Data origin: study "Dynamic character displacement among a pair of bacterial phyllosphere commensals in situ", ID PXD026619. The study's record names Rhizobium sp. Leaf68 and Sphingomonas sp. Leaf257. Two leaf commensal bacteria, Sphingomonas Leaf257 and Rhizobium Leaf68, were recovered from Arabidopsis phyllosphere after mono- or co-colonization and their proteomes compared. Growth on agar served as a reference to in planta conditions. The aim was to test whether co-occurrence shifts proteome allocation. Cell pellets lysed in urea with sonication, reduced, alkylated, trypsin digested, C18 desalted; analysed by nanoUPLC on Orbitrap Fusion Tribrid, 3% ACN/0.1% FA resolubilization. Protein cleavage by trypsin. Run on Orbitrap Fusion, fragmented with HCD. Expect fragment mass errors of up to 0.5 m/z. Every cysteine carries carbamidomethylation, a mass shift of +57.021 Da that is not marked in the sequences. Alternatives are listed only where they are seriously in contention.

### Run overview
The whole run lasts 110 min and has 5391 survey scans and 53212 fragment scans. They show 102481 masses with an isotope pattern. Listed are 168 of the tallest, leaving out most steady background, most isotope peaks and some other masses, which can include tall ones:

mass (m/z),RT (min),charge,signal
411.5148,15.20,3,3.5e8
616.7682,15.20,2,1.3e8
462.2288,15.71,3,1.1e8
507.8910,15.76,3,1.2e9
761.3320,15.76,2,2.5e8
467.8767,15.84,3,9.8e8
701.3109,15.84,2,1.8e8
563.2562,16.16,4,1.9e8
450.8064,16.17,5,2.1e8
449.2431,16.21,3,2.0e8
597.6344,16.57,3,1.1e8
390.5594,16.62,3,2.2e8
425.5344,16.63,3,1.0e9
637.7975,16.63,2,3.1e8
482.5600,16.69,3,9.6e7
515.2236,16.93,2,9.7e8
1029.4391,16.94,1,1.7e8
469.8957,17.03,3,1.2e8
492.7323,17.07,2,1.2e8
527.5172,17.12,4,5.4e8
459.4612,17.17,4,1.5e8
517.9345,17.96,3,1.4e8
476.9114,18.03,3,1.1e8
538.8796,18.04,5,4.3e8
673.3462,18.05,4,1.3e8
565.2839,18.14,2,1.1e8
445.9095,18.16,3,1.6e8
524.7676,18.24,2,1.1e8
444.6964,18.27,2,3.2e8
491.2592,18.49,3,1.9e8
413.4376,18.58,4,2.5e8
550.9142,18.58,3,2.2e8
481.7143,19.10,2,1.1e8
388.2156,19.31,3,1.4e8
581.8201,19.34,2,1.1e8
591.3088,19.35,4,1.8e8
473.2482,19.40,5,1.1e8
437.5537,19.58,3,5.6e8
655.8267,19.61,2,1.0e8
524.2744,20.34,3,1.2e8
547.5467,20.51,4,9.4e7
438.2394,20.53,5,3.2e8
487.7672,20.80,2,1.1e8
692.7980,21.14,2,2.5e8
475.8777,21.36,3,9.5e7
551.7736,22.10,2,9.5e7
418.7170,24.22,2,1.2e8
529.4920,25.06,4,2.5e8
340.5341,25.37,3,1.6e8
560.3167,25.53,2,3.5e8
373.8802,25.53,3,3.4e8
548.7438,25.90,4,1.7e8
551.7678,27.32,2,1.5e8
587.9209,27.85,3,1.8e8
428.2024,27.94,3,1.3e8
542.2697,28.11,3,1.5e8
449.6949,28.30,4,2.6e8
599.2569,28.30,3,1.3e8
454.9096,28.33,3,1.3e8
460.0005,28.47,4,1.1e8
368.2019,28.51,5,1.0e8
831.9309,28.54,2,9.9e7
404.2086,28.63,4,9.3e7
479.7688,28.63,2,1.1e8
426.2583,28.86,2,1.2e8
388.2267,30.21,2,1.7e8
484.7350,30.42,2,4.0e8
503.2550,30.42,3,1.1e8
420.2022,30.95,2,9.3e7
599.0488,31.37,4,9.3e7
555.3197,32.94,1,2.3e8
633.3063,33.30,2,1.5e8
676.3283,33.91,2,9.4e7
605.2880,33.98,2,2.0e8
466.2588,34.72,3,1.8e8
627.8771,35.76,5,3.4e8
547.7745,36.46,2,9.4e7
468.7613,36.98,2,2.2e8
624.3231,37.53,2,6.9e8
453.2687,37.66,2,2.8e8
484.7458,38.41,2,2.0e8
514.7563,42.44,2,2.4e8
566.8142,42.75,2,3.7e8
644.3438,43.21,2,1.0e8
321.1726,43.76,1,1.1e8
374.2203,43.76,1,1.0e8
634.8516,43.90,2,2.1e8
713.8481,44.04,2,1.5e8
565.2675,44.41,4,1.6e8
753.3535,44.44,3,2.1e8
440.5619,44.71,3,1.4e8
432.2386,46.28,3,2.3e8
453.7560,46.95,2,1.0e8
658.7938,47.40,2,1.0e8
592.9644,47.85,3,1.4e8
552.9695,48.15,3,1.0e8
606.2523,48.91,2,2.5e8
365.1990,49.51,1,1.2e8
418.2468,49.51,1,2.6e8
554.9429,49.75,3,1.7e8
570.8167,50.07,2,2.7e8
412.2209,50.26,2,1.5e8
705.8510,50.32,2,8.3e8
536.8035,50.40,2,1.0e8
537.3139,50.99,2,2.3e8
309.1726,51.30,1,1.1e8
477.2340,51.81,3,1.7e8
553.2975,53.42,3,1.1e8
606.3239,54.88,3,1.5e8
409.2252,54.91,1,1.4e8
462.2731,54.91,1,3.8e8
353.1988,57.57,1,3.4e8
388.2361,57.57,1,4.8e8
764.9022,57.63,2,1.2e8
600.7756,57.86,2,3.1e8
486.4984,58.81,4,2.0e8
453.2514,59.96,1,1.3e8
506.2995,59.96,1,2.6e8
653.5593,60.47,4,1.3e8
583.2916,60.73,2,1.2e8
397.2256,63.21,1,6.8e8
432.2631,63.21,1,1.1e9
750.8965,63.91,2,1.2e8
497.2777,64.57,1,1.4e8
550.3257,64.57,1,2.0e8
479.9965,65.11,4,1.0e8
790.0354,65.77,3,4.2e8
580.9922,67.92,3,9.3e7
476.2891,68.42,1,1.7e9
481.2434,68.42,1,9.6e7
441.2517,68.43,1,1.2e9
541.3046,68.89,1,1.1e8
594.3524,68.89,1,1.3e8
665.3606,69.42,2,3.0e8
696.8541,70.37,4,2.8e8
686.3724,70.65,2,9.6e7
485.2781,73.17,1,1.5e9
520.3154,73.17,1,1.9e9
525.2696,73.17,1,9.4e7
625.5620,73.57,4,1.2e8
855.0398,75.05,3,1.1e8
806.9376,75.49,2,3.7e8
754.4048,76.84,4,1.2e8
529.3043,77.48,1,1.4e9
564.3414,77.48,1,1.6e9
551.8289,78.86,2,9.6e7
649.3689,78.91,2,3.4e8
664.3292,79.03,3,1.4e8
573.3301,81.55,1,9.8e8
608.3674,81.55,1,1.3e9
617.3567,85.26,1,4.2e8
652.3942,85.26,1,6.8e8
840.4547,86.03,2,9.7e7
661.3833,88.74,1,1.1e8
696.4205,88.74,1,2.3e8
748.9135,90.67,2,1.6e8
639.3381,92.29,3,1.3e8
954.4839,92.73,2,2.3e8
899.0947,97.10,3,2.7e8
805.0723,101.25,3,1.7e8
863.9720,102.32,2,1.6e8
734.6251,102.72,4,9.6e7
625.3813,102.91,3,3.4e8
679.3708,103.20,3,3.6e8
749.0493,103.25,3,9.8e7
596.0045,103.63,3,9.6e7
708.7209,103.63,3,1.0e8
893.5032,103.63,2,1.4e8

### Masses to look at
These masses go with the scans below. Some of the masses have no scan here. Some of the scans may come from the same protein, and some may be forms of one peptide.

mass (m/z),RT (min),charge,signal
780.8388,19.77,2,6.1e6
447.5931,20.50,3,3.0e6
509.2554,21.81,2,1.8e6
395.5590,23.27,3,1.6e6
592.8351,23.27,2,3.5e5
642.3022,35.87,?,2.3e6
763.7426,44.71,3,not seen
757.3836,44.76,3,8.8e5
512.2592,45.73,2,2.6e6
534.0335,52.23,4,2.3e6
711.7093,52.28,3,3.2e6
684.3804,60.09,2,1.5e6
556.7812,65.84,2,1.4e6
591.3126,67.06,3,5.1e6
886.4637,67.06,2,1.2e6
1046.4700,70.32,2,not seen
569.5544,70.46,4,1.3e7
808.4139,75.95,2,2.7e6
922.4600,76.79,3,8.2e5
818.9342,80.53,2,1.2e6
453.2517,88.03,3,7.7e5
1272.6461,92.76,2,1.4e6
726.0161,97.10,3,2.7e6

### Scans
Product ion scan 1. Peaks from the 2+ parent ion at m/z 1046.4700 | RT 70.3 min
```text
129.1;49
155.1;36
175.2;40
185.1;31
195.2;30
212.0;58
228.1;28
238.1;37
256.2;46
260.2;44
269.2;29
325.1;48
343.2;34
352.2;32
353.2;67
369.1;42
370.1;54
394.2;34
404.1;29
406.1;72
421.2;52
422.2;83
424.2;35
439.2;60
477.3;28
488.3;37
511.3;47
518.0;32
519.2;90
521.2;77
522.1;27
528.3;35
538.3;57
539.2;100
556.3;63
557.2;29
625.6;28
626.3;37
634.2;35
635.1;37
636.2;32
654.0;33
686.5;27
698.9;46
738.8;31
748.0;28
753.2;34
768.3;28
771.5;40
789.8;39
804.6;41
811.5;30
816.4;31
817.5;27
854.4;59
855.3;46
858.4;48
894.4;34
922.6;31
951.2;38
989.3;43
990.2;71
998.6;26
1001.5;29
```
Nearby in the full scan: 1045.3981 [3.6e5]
Identified fragments:
- 175.2: y1
- 406.1: y3
- 519.2: y4
- 634.2: y5
- 854.4: y7
- 1001.5: y8
- 212.0: b2
- 269.2: b3
- 370.1: b4
- 556.3: b6
- 228.1: y2-18
- 539.2: b6-17
- 557.2: b6 13C
Candidates:
1. NPGTSVSYSPTFGYDICAR, 90%

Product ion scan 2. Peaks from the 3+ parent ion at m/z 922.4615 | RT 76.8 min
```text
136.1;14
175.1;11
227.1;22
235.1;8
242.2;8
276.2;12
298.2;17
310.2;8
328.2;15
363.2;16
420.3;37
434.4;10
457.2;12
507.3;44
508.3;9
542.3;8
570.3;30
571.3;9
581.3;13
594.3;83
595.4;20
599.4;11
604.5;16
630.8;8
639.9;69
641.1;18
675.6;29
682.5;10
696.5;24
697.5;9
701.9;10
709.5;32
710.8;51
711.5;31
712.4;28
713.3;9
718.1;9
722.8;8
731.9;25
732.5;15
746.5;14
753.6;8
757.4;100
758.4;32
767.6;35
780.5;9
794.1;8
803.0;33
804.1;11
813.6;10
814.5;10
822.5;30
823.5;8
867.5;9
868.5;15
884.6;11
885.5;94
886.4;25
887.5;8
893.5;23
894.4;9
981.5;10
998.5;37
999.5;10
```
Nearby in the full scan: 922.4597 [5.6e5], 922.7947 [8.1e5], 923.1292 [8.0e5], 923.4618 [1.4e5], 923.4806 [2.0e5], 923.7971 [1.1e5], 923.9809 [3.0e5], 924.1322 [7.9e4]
Identified fragments:
- 175.1: y1
- 276.2: y2
- 363.2: y3
- 420.3: y4
- 507.3: y5
- 594.3: y6
- 757.4: y7
- 885.5: y8
- 998.5: y9
- 599.4: b6
- 675.6: b13^2+
- 710.8: b14^2+
- 767.6: b15^2+
- 803.0: b16^2+
- 884.6: b17^2+
- 868.5: y8-17
- 701.9: b14-18^2+
- 581.3: b6-18 or y10^2+
- 136.1: imm Y
- 508.3: y5 13C
- 595.4: y6 13C
- 758.4: y7 13C
- 886.4: y8 13C
- 999.5: y9 13C
Candidates:
1. AAPETELPKADPEAIAYLQYSSGSTR, 99%

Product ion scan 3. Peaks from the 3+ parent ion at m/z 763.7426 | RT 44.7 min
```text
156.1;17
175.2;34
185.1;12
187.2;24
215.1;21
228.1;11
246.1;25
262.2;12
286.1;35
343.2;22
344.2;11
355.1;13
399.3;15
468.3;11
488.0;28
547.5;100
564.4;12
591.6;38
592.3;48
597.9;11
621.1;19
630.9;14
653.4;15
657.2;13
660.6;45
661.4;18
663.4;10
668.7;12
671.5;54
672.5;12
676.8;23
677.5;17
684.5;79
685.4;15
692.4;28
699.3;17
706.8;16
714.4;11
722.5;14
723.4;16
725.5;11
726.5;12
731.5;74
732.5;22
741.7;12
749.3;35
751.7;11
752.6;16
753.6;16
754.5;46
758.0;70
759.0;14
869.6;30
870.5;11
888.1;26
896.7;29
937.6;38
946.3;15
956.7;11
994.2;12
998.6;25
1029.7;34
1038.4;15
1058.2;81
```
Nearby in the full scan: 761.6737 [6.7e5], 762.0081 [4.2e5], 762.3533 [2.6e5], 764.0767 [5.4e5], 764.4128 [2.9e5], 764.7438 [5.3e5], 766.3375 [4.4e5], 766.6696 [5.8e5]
Identified fragments:
- 175.2: y1
- 937.6: y8
- 547.5: y9^2+
- 653.4: y11^2+
- 731.5: y12^2+
- 896.7: y16^2+
- 946.3: y17^2+
- 1038.4: y19^2+
- 215.1: b2
- 286.1: b3
- 399.3: b4
- 676.8: b13^2+
- 725.5: b14^2+
- 994.2: b19^2+
- 1058.2: b20^2+
- 187.2: a2
- 758.0: precursor-18^3+
Candidates:
1. TIALVGASDRPDRPSYGVMKR, 98%

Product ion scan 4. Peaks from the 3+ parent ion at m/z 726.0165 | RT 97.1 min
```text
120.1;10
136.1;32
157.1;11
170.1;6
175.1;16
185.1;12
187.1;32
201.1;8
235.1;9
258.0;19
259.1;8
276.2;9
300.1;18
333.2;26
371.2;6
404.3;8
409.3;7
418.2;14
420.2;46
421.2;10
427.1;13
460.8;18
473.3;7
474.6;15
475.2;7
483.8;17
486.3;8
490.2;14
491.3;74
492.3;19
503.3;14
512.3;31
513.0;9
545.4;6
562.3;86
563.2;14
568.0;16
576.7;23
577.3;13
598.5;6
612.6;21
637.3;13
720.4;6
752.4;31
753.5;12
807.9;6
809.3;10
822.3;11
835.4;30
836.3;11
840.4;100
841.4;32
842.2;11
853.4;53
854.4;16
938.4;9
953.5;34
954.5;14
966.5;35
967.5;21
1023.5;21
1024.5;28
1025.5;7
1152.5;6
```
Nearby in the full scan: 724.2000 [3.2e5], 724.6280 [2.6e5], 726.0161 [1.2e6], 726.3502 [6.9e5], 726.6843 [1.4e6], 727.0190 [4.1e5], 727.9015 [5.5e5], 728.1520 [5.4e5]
Identified fragments:
- 175.1: y1
- 333.2: y3
- 420.2: y4
- 491.3: y5
- 562.3: y6
- 840.4: y8
- 953.5: y9
- 1024.5: y10
- 513.0: y10^2+
- 490.2: b4
- 637.3: b5
- 752.4: b6
- 853.4: b7
- 427.1: b7^2+
- 966.5: b8
- 483.8: b8^2+
- 1023.5: b9
- 512.3: b9^2+
- 1152.5: b10
- 612.6: b11^2+
- 807.9: b14^2+
- 157.1: y1-18
- 822.3: y8-18
- 568.0: b10-18^2+
- 276.2: y2 or a2
- 120.1: imm F
- 136.1: imm Y
- 421.2: y4 13C
- 492.3: y5 13C
- 563.2: y6 13C
- 753.5: b6 13C
- 841.4: y8 13C
- 854.4: b7 13C
- 954.5: y9 13C
- 967.5: b8 13C
- 1025.5: y10 13C
Candidates:
1. RFADFDTLGEALDYAASGTR, 99%

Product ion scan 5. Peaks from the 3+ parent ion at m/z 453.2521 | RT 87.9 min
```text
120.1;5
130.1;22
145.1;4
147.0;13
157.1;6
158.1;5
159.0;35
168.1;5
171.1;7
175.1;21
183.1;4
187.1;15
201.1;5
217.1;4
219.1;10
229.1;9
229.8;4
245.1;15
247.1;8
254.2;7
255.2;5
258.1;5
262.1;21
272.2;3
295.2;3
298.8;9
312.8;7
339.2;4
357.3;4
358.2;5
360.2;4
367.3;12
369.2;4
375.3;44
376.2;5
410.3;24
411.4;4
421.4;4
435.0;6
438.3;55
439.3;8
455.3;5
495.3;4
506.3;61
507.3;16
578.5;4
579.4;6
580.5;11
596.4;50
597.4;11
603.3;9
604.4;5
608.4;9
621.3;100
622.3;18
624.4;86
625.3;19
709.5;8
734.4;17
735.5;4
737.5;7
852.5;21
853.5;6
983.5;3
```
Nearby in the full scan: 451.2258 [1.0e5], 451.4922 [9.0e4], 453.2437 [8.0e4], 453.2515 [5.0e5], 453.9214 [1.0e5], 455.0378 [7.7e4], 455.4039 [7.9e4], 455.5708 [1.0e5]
Identified fragments:
- 175.1: y1
- 262.1: y2
- 375.3: y3
- 506.3: y4
- 621.3: y5
- 734.4: y6
- 254.2: b2
- 367.3: b3
- 438.3: b4
- 624.4: b5
- 312.8: b5^2+
- 737.5: b6
- 369.2: b6^2+
- 852.5: b7
- 983.5: b8
- 245.1: y2-17
- 357.3: y3-18
- 358.2: y3-17
- 603.3: y5-18
- 421.4: b4-17
- 339.2: a3
- 410.3: a4
- 159.0: imm W
- 376.2: y3 13C
- 439.3: b4 13C
- 507.3: y4 13C
- 604.4: y5-18 13C
- 622.3: y5 13C
- 625.3: b5 13C
- 735.5: y6 13C
- 853.5: b7 13C
Candidates:
1. RPLAWLDMISR, 99%

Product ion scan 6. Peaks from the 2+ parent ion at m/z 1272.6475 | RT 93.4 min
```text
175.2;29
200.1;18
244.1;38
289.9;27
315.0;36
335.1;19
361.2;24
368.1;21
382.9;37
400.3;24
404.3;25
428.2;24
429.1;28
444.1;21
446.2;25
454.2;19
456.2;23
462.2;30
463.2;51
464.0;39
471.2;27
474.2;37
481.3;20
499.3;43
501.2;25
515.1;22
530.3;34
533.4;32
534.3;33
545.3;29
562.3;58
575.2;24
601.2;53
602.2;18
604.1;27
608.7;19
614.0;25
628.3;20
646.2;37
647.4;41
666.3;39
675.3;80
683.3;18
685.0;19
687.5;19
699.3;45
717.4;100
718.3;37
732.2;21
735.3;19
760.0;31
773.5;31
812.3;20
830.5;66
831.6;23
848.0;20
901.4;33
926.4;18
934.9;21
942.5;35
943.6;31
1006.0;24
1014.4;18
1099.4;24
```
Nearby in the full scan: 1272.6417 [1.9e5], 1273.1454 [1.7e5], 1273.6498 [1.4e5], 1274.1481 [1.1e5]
Identified fragments:
- 175.2: y1
- 335.1: y2
- 463.2: y3
- 562.3: y4
- 675.3: y5
- 942.5: y8
- 244.1: b3
- 428.2: b5
- 499.3: b6
- 646.2: b7
- 717.4: b8
- 830.5: b9
- 446.2: y3-17
- 545.3: y4-17
- 481.3: b6-18
- 628.3: b7-18
- 699.3: b8-18
- 812.3: b9-18
- 400.3: a5
- 471.2: a6
- 718.3: b8 13C
- 831.6: b9 13C
Candidates:
1. AGDIAAFAITTPGGEETPAVLVQCR, 99%

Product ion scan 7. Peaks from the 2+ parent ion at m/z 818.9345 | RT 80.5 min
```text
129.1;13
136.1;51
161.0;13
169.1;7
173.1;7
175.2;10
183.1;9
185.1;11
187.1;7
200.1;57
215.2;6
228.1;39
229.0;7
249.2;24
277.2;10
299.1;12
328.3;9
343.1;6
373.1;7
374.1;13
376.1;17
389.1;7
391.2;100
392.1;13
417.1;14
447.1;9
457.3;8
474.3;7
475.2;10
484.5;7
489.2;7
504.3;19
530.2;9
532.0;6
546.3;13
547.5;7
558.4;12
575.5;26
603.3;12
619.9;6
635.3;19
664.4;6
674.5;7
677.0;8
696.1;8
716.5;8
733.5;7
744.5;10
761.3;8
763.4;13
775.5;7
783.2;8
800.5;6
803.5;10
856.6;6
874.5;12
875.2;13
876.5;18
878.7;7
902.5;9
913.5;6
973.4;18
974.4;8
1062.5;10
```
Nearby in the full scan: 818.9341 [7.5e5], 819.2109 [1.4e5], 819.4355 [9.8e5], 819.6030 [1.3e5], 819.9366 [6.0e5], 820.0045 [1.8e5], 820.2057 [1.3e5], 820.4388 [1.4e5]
Identified fragments:
- 161.0: y2
- 635.3: y6
- 763.4: y7
- 876.5: y8
- 1062.5: y10
- 228.1: b2
- 391.2: b3
- 504.3: b4
- 575.5: b5
- 761.3: b7
- 874.5: b8
- 373.1: b3-18
- 374.1: b3-17
- 856.6: b8-18
- 200.1: a2
- 733.5: a7
- 558.4: b5-17 or y11-18^2+
- 136.1: imm Y
- 392.1: b3 13C
Candidates:
1. NLYLAGEIKPYDVAA, 99%

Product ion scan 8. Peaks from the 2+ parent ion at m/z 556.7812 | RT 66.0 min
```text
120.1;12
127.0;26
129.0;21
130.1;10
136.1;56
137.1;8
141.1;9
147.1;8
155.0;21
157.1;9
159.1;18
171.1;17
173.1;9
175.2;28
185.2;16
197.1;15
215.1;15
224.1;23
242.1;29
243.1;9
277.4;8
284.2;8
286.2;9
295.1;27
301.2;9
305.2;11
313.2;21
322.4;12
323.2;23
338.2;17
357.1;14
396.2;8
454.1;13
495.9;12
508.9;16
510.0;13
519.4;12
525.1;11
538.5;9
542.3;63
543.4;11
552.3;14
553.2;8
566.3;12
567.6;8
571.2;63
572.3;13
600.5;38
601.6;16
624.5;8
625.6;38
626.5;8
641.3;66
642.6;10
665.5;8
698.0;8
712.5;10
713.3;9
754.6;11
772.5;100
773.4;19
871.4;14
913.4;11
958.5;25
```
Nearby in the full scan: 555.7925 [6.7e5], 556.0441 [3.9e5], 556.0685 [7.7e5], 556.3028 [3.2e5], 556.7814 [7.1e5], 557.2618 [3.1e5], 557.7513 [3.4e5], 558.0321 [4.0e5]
Identified fragments:
- 175.2: y1
- 542.3: y4
- 641.3: y5
- 772.5: y6
- 871.4: y7
- 958.5: y8
- 155.0: b2
- 242.1: b3
- 571.2: b6
- 396.2: b8^2+
- 157.1: y1-18
- 305.2: y2-17
- 224.1: b3-18
- 323.2: b4-18
- 454.1: b5-18
- 127.0: a2
- 313.2: a4
- 120.1: imm F
- 136.1: imm Y
- 543.4: y4 13C
- 572.3: b6 13C
Candidates:
1. GPSVMVGYFR, 99%

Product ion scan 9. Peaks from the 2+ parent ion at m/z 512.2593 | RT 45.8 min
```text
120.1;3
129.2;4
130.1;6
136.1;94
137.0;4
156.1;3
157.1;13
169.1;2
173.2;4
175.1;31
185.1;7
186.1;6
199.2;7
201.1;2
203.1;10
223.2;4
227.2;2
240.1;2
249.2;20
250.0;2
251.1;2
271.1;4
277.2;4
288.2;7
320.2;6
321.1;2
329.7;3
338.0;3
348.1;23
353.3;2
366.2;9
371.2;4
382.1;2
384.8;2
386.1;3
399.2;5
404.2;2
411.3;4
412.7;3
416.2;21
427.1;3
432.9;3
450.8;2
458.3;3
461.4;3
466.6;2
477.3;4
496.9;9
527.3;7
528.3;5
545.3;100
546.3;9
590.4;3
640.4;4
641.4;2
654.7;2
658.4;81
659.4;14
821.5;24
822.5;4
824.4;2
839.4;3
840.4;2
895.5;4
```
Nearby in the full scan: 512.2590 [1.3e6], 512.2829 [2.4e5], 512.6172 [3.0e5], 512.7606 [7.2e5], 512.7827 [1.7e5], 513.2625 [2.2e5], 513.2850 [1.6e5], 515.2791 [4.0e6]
Identified fragments:
- 288.2: y2
- 416.2: y3
- 545.3: y4
- 658.4: y5
- 821.5: y6
- 411.3: y6^2+
- 203.1: b2
- 366.2: b3
- 157.1: y1-18
- 527.3: y4-18
- 640.4: y5-18
- 185.1: b2-18
- 348.1: b3-18
- 175.1: y1 or a2
- 136.1: imm Y
- 546.3: y4 13C
- 659.4: y5 13C
- 822.5: y6 13C
Candidates:
1. DSYIEQLR, 98%

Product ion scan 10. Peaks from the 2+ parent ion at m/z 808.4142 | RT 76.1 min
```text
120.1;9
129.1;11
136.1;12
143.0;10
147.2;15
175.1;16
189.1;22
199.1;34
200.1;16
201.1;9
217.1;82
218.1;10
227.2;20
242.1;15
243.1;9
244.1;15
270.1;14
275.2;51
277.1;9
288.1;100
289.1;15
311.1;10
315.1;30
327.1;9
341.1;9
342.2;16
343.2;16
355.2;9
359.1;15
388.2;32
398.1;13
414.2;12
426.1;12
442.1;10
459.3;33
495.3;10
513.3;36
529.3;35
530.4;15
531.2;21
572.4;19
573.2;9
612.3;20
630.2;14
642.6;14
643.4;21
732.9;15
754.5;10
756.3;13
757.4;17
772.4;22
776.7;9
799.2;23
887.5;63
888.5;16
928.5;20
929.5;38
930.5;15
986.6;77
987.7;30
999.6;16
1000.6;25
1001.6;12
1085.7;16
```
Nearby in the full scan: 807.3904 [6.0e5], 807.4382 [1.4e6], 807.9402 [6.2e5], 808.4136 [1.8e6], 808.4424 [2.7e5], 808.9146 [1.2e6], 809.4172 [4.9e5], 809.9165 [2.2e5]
Identified fragments:
- 147.2: y1
- 275.2: y3
- 388.2: y4
- 459.3: y5
- 572.4: y6
- 643.4: y7
- 772.4: y8
- 887.5: y9
- 986.6: y10
- 1085.7: y11
- 217.1: b2
- 288.1: b3
- 359.1: b4
- 531.2: b6
- 630.2: b7
- 129.1: y1-18
- 199.1: b2-18
- 270.1: b3-18
- 341.1: b4-18
- 398.1: b5-18
- 513.3: b6-18
- 612.3: b7-18
- 189.1: a2
- 573.2: y6 13C
- 888.5: y9 13C
- 987.7: y10 13C
Candidates:
1. SEAAGDVVDEAIAIGAK, 99%

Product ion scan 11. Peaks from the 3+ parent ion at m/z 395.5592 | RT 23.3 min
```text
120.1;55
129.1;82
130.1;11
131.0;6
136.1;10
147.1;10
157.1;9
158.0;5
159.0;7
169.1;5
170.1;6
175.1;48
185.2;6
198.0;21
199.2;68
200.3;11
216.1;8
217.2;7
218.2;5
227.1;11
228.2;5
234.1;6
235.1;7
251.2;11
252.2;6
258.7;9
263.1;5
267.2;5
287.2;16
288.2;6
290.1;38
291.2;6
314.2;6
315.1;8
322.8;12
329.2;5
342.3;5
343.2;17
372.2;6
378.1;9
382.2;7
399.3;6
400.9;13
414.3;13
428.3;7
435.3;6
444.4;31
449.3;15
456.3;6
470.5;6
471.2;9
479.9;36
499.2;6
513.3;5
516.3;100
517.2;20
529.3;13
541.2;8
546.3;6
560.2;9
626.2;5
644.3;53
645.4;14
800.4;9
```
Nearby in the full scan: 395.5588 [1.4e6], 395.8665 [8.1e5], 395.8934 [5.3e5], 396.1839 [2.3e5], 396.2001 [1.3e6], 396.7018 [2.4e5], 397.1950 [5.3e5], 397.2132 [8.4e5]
Identified fragments:
- 175.1: y1
- 290.1: y2
- 516.3: y4
- 258.7: y4^2+
- 644.3: y5
- 322.8: y5^2+
- 372.2: y6^2+
- 800.4: y7
- 400.9: y7^2+
- 444.4: y8^2+
- 479.9: y9^2+
- 227.1: b2
- 541.2: b6
- 157.1: y1-18
- 499.2: y4-17
- 199.2: a2
- 517.2: y4 13C
- 645.4: y5 13C
Candidates:
1. LIASGVKPEDR, 99%

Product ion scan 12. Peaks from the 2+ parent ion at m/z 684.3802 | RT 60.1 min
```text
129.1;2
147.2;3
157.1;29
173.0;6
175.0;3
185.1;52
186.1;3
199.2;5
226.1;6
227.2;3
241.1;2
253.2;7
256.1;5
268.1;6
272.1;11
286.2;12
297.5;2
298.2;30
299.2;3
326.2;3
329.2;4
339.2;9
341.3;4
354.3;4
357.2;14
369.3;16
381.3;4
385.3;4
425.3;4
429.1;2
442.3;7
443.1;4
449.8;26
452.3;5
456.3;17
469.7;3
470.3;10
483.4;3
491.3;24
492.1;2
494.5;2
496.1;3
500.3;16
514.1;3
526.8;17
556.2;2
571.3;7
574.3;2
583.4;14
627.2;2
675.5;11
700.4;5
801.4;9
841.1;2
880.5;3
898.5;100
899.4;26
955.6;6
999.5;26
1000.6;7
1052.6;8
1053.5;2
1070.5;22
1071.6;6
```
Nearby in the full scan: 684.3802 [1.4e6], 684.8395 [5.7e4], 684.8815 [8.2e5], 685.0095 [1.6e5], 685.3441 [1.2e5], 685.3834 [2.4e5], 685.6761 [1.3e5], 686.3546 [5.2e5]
Identified fragments:
- 175.0: y1
- 272.1: y2
- 385.3: y3
- 456.3: y4
- 571.3: y5
- 700.4: y6
- 801.4: y7
- 898.5: y8
- 449.8: y8^2+
- 999.5: y9
- 500.3: y9^2+
- 1070.5: y10
- 185.1: b2
- 298.2: b3
- 369.3: b4
- 470.3: b5
- 880.5: y8-18
- 491.3: y9-18^2+
- 1052.6: y10-18
- 526.8: y10-18^2+
- 583.4: y11-18^2+
- 452.3: b5-18
- 341.3: a4
- 442.3: a5
- 157.1: a2 or y1-18
- 675.5: precursor-18^2+
- 899.4: y8 13C
- 1000.6: y9 13C
- 1071.6: y10 13C
Candidates:
1. AIIATPTEDALPR, 99%

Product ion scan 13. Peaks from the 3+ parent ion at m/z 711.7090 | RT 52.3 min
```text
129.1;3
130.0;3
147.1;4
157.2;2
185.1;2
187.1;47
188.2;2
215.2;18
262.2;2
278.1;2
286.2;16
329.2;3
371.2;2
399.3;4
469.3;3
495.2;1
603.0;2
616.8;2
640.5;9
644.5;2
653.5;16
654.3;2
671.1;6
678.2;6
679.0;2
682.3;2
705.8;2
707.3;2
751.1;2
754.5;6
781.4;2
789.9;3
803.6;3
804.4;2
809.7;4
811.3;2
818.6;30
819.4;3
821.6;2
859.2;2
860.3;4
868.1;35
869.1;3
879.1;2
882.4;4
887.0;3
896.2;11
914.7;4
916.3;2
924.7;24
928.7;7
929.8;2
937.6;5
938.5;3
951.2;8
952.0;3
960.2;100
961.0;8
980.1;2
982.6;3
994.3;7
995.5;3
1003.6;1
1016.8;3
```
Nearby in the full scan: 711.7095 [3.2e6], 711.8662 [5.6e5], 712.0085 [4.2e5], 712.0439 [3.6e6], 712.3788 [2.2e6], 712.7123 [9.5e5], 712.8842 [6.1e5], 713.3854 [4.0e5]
Relative to scan 3, this peptide measures about 156.10 Da lighter. Recurring here: that scan's b2, b3, b4 and b19^2+. Shifted by that mass, divided by the ion's charge: that scan's y8 to 781.4 (y7 here), y9^2+ to 469.3 (y8^2+ here), y12^2+ to 653.5 (y11^2+ here), y16^2+ to 818.6 (y15^2+ here), y17^2+ to 868.1 (y16^2+ here).
Identified fragments:
- 147.1: y1
- 781.4: y7
- 937.6: y8
- 469.3: y8^2+
- 653.5: y11^2+
- 754.5: y13^2+
- 789.9: y14^2+
- 818.6: y15^2+
- 868.1: y16^2+
- 924.7: y17^2+
- 960.2: y18^2+
- 640.5: y18^3+
- 1016.8: y19^2+
- 215.2: b2
- 286.2: b3
- 399.3: b4
- 928.7: b18^2+
- 994.3: b19^2+
- 129.1: y1-18
- 187.1: a2
- 938.5: y8 13C
Candidates:
1. TIALVGASDRPDRPSYGVMK, 99%

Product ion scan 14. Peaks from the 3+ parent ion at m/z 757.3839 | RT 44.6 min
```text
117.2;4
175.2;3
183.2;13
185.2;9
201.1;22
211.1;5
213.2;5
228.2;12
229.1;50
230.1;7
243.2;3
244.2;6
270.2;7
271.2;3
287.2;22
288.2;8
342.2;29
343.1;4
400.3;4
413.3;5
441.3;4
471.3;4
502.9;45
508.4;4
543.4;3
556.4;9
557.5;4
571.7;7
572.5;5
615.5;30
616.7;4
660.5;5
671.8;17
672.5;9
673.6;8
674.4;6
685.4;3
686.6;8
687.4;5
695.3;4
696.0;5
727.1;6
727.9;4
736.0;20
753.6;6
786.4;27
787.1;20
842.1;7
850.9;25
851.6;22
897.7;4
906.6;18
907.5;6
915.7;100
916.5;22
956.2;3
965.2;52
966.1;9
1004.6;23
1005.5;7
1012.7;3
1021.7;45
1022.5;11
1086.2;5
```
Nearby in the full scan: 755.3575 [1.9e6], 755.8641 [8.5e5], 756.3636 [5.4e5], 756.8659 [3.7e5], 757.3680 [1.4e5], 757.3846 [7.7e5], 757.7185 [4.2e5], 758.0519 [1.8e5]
Identified fragments:
- 175.2: y1
- 400.3: y3
- 556.4: y4
- 543.4: y10^2+
- 571.7: y11^2+
- 615.5: y12^2+
- 671.8: y13^2+
- 736.0: y14^2+
- 786.4: y15^2+
- 850.9: y16^2+
- 915.7: y17^2+
- 965.2: y18^2+
- 1021.7: y19^2+
- 1086.2: y20^2+
- 229.1: b2
- 342.2: b3
- 441.3: b4
- 906.6: y17-18^2+
- 211.1: b2-18
- 201.1: a2
- 557.5: y4 13C
Candidates:
1. VELVEETQLSGGAQGTDRPQR, 99%

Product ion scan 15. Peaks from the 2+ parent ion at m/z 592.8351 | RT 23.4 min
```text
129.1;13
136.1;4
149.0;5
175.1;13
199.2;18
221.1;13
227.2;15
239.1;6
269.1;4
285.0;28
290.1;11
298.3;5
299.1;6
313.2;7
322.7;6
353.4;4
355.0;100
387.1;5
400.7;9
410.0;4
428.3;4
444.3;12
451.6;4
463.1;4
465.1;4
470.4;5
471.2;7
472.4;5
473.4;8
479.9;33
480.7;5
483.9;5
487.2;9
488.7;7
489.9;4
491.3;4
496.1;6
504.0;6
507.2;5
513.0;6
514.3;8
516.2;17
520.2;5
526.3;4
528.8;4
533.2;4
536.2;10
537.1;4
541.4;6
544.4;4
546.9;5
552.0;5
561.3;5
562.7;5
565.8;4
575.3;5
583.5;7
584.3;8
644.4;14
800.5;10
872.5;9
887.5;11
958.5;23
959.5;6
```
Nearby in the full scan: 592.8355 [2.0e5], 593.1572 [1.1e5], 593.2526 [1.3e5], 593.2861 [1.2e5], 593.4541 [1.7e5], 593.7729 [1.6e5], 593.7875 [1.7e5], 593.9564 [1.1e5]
The same neutral mass as scan 11, at another charge and at about the same time. Shared peaks include that scan's y2, y4, y5, y5^2+, y7, y7^2+, y8^2+ and y9^2+.
Identified fragments:
- 175.1: y1
- 290.1: y2
- 516.2: y4
- 644.4: y5
- 322.7: y5^2+
- 800.5: y7
- 400.7: y7^2+
- 887.5: y8
- 444.3: y8^2+
- 958.5: y9
- 479.9: y9^2+
- 536.2: y10^2+
- 227.2: b2
- 298.3: b3
- 541.4: b6
- 199.2: a2
- 959.5: y9 13C
Candidates:
1. LIASGVKPEDR, 99%

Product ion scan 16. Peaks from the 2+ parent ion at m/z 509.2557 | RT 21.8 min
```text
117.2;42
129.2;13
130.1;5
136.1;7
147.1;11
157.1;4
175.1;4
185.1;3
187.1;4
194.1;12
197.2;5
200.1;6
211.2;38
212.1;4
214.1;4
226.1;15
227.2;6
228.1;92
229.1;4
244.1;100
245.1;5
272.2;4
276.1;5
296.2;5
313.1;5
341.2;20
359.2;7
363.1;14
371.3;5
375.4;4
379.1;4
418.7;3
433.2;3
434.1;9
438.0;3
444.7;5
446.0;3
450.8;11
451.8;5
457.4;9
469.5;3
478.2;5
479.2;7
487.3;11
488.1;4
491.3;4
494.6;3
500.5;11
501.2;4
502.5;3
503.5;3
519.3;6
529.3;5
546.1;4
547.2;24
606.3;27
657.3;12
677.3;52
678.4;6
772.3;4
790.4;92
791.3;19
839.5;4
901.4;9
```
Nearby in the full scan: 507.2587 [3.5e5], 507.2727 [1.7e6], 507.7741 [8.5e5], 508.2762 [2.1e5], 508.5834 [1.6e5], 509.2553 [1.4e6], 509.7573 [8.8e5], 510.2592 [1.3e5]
Identified fragments:
- 147.1: y1
- 244.1: y2
- 359.2: y3
- 519.3: y4
- 606.3: y5
- 677.3: y6
- 790.4: y7
- 228.1: b2
- 341.2: b3
- 129.2: y1-18
- 226.1: y2-18
- 501.2: y4-18
- 772.3: y7-18
- 901.4: y8-17
- 450.8: y8-18^2+
- 211.2: b2-17
- 200.1: a2
- 500.5: precursor-18^2+
- 678.4: y6 13C
- 791.3: y7 13C
Candidates:
1. VQLASCDPK, 99%

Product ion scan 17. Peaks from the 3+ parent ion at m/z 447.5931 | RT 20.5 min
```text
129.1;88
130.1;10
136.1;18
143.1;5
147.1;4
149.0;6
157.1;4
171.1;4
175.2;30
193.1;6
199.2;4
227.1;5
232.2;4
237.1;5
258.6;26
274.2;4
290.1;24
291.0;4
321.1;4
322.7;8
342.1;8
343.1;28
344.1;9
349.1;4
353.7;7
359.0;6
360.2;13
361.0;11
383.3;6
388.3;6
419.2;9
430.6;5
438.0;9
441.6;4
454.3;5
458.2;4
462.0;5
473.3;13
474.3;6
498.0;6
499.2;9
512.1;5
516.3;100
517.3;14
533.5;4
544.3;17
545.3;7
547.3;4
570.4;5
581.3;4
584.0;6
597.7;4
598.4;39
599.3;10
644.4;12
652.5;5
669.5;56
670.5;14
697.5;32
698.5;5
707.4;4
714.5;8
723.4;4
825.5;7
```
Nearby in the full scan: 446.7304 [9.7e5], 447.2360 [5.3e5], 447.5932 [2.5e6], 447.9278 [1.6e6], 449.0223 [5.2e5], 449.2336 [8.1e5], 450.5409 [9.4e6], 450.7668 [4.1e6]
Relative to scan 11, the neutral mass is about 156.10 Da heavier. Recurring here: scan 11's y1, y2, y4, y4^2+, y5 and y5^2+. Shifted by that mass: that scan's b2 to 383.3 (b3 here), b6 to 697.5 (b7 here).
Identified fragments:
- 175.2: y1
- 290.1: y2
- 419.2: y3
- 516.3: y4
- 258.6: y4^2+
- 644.4: y5
- 322.7: y5^2+
- 136.1: b2^2+
- 383.3: b3
- 454.3: b4
- 598.4: b6
- 697.5: b7
- 825.5: b8
- 462.0: b9^2+
- 499.2: y4-17
- 129.1: a1
- 517.3: y4 13C
- 599.3: b6 13C
- 698.5: b7 13C
Candidates:
1. RLIASGVKPEDR, 99%

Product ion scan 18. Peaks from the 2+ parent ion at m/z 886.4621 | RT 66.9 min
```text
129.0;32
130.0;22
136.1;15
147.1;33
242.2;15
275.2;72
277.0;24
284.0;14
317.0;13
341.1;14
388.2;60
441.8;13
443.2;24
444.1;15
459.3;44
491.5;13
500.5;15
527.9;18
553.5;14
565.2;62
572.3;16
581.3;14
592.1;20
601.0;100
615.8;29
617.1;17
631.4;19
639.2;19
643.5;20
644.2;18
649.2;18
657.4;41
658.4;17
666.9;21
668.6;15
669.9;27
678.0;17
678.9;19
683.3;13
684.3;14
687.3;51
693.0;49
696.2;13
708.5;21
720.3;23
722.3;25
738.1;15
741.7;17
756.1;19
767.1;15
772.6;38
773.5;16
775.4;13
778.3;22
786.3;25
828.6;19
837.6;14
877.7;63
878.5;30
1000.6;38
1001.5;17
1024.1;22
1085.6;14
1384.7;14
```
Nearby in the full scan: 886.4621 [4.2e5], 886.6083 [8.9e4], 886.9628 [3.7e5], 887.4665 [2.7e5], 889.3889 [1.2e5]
Compared with scan 10, the neutral mass is about 156.10 Da heavier. Recurring here: that scan's y1, y3, y4, y5, y7, y8 and y11. Moved by the same mass: scan 10's b6 to 687.3 (b7 here), b7 to 786.3 (b8 here).
Identified fragments:
- 147.1: y1
- 275.2: y3
- 388.2: y4
- 459.3: y5
- 643.5: y7
- 772.6: y8
- 1085.6: y11
- 687.3: b7
- 786.3: b8
- 1000.6: b10
- 565.2: b11^2+
- 657.4: b13^2+
- 1384.7: b14
- 693.0: b14^2+
- 129.0: a1
- 572.3: b6 or y6
- 601.0: y12^2+ or b12^2+
- 877.7: precursor-18^2+
- 773.5: y8 13C
- 1001.5: b10 13C
Candidates:
1. RSEAAGDVVDEAIAIGAK, 99%

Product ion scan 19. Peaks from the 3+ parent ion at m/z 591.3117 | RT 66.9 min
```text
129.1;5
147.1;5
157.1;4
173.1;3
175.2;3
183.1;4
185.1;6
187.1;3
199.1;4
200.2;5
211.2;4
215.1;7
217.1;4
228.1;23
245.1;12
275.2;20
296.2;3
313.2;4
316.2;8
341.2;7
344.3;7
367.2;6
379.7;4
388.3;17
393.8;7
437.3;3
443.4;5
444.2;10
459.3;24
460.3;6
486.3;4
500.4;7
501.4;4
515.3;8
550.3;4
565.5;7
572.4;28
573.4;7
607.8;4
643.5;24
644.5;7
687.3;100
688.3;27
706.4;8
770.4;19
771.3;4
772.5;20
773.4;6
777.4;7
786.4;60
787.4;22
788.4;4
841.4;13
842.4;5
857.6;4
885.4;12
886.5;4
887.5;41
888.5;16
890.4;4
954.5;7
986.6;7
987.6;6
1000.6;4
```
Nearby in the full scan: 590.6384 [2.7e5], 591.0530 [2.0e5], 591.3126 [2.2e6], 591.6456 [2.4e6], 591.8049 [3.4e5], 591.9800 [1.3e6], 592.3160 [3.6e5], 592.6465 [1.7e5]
Same neutral mass as scan 18, at another charge and at about the same time. Recurring here: scan 18's b10, b11^2+, y1, y3, y4, y5, y7 and y8.
Identified fragments:
- 147.1: y1
- 275.2: y3
- 388.3: y4
- 459.3: y5
- 572.4: y6
- 643.5: y7
- 772.5: y8
- 887.5: y9
- 986.6: y10
- 187.1: b3^2+
- 515.3: b5
- 687.3: b7
- 344.3: b7^2+
- 786.4: b8
- 393.8: b8^2+
- 885.4: b9
- 443.4: b9^2+
- 1000.6: b10
- 565.5: b11^2+
- 200.2: y2-18
- 444.2: b4 or y9^2+
- 460.3: y5 13C
- 573.4: y6 13C
- 644.5: y7 13C
- 688.3: b7 13C
- 773.4: y8 13C
- 787.4: b8 13C
- 886.5: b9 13C
- 888.5: y9 13C
- 987.6: y10 13C
Candidates:
1. RSEAAGDVVDEAIAIGAK, 99%

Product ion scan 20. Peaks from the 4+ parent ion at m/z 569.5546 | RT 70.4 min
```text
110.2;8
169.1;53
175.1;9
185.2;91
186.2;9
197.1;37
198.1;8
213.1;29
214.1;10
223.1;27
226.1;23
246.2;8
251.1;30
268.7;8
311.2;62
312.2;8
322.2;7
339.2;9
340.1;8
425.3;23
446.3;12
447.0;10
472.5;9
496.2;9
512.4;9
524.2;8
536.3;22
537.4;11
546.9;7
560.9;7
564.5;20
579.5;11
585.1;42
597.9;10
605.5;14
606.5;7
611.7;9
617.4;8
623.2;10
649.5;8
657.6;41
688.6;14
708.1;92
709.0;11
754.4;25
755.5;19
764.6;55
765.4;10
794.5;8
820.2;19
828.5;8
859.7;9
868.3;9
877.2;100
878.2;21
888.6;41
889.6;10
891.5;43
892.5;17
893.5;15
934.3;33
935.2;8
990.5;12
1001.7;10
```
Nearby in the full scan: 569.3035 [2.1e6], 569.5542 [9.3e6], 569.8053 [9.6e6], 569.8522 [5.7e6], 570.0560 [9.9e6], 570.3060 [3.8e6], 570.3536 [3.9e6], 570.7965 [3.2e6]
Identified fragments:
- 175.1: y1
- 322.2: y2
- 754.4: y6
- 891.5: y7
- 446.3: y7^2+
- 990.5: y8
- 657.6: y11^2+
- 708.1: y12^2+
- 472.5: y12^3+
- 764.6: y13^2+
- 828.5: y14^2+
- 877.2: y15^2+
- 585.1: y15^3+
- 934.3: y16^2+
- 623.2: y16^3+
- 688.6: y18^3+
- 213.1: b2
- 185.2: a2
- 110.2: imm H
- 892.5: y7 13C
Candidates:
1. VIPVNPQITGEHVHGEFVFR, 99%

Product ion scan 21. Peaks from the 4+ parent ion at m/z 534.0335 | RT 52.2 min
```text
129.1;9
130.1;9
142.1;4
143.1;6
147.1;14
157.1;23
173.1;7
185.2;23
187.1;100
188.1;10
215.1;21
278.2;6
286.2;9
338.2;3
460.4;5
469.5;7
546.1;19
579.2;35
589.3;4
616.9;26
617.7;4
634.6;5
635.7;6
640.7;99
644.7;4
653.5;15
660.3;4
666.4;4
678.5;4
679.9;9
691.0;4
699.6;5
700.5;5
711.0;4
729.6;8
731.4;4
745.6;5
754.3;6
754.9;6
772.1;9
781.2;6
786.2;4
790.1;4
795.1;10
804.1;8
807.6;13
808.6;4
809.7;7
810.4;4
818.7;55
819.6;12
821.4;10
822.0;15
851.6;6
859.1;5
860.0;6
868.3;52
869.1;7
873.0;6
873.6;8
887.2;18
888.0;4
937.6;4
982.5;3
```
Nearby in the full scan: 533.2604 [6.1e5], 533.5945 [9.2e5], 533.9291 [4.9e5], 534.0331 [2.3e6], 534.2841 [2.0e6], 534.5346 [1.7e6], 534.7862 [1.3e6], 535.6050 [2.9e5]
Same neutral mass as scan 13, at another charge and at about the same time. The peaks in common include scan 13's y1, y8, y11^2+, y13^2+, y14^2+, y15^2+, y16^2+ and y18^3+.
Identified fragments:
- 147.1: y1
- 278.2: y2
- 937.6: y8
- 653.5: y11^2+
- 711.0: y12^2+
- 754.3: y13^2+
- 790.1: y14^2+
- 818.7: y15^2+
- 546.1: y15^3+
- 868.3: y16^2+
- 616.9: y17^3+
- 640.7: y18^3+
- 215.1: b2
- 286.2: b3
- 129.1: y1-18
- 666.4: y6-18
- 187.1: a2
- 579.2: y16^3+ or y5-18
Candidates:
1. TIALVGASDRPDRPSYGVMK, 99%

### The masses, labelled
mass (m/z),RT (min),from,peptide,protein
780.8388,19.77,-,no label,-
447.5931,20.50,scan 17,RLIASGVKPEDR,Acyl-CoA synthetase (A0A147J4U2)
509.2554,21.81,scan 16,VQLASCDPK,Acyl-CoA synthetase (A0A147J4U2)
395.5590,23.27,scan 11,LIASGVKPEDR,Acyl-CoA synthetase (A0A147J4U2)
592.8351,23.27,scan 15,LIASGVKPEDR,Acyl-CoA synthetase (A0A147J4U2)
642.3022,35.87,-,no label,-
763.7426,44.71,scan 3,TIALVGASDRPDRPSYGVMKR,CoA-binding protein (A0ABU5LQT4)
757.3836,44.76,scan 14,VELVEETQLSGGAQGTDRPQR,Acyl-CoA synthetase (A0A147J4U2)
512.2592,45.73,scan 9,DSYIEQLR,Acyl-CoA synthetase (A0A147J4U2)
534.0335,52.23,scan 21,TIALVGASDRPDRPSYGVMK,CoA-binding protein (A0ABU5LQT4)
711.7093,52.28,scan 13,TIALVGASDRPDRPSYGVMK,CoA-binding protein (A0ABU5LQT4)
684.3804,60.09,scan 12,AIIATPTEDALPR,Acyl-CoA synthetase (A0A147J4U2)
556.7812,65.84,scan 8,GPSVMVGYFR,Acyl-CoA synthetase (A0A147J4U2)
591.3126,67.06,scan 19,RSEAAGDVVDEAIAIGAK,CoA-binding protein (A0ABU5LQT4)
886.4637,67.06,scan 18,RSEAAGDVVDEAIAIGAK,CoA-binding protein (A0ABU5LQT4)
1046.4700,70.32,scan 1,NPGTSVSYSPTFGYDICAR,Acyl-CoA synthetase (A0A147J4U2)
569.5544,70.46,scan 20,VIPVNPQITGEHVHGEFVFR,CoA-binding protein (A0ABU5LQT4)
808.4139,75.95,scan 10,SEAAGDVVDEAIAIGAK,CoA-binding protein (A0ABU5LQT4)
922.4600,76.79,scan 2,AAPETELPKADPEAIAYLQYSSGSTR,Acyl-CoA synthetase (A0A147J4U2)
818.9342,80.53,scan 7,NLYLAGEIKPYDVAA,Acyl-CoA synthetase (A0A147J4U2)
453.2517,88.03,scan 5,RPLAWLDMISR,Acyl-CoA synthetase (A0A147J4U2)
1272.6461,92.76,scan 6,AGDIAAFAITTPGGEETPAVLVQCR,Acyl-CoA synthetase (A0A147J4U2)
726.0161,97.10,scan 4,RFADFDTLGEALDYAASGTR,a variant or close relative of Acyl-CoA synthetase (A0A147J4U2)

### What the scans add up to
- Scans 1, 2, 4, 5, 6, 7, 8, 9, 11, 12, 14, 15, 16 and 17: 13 peptides of Acyl-CoA synthetase (NS258_16130, A0A147J4U2, Sphingomonas sanguinis) or of its close relatives.
- Scans 3, 10, 13, 18, 19, 20 and 21: 5 peptides of CoA-binding protein (N4G62_08610, A0ABU5LQT4, Sphingomonas sanguinis). These scans cover residues 18-38, 46-65 and 82-99 of its 144 residues.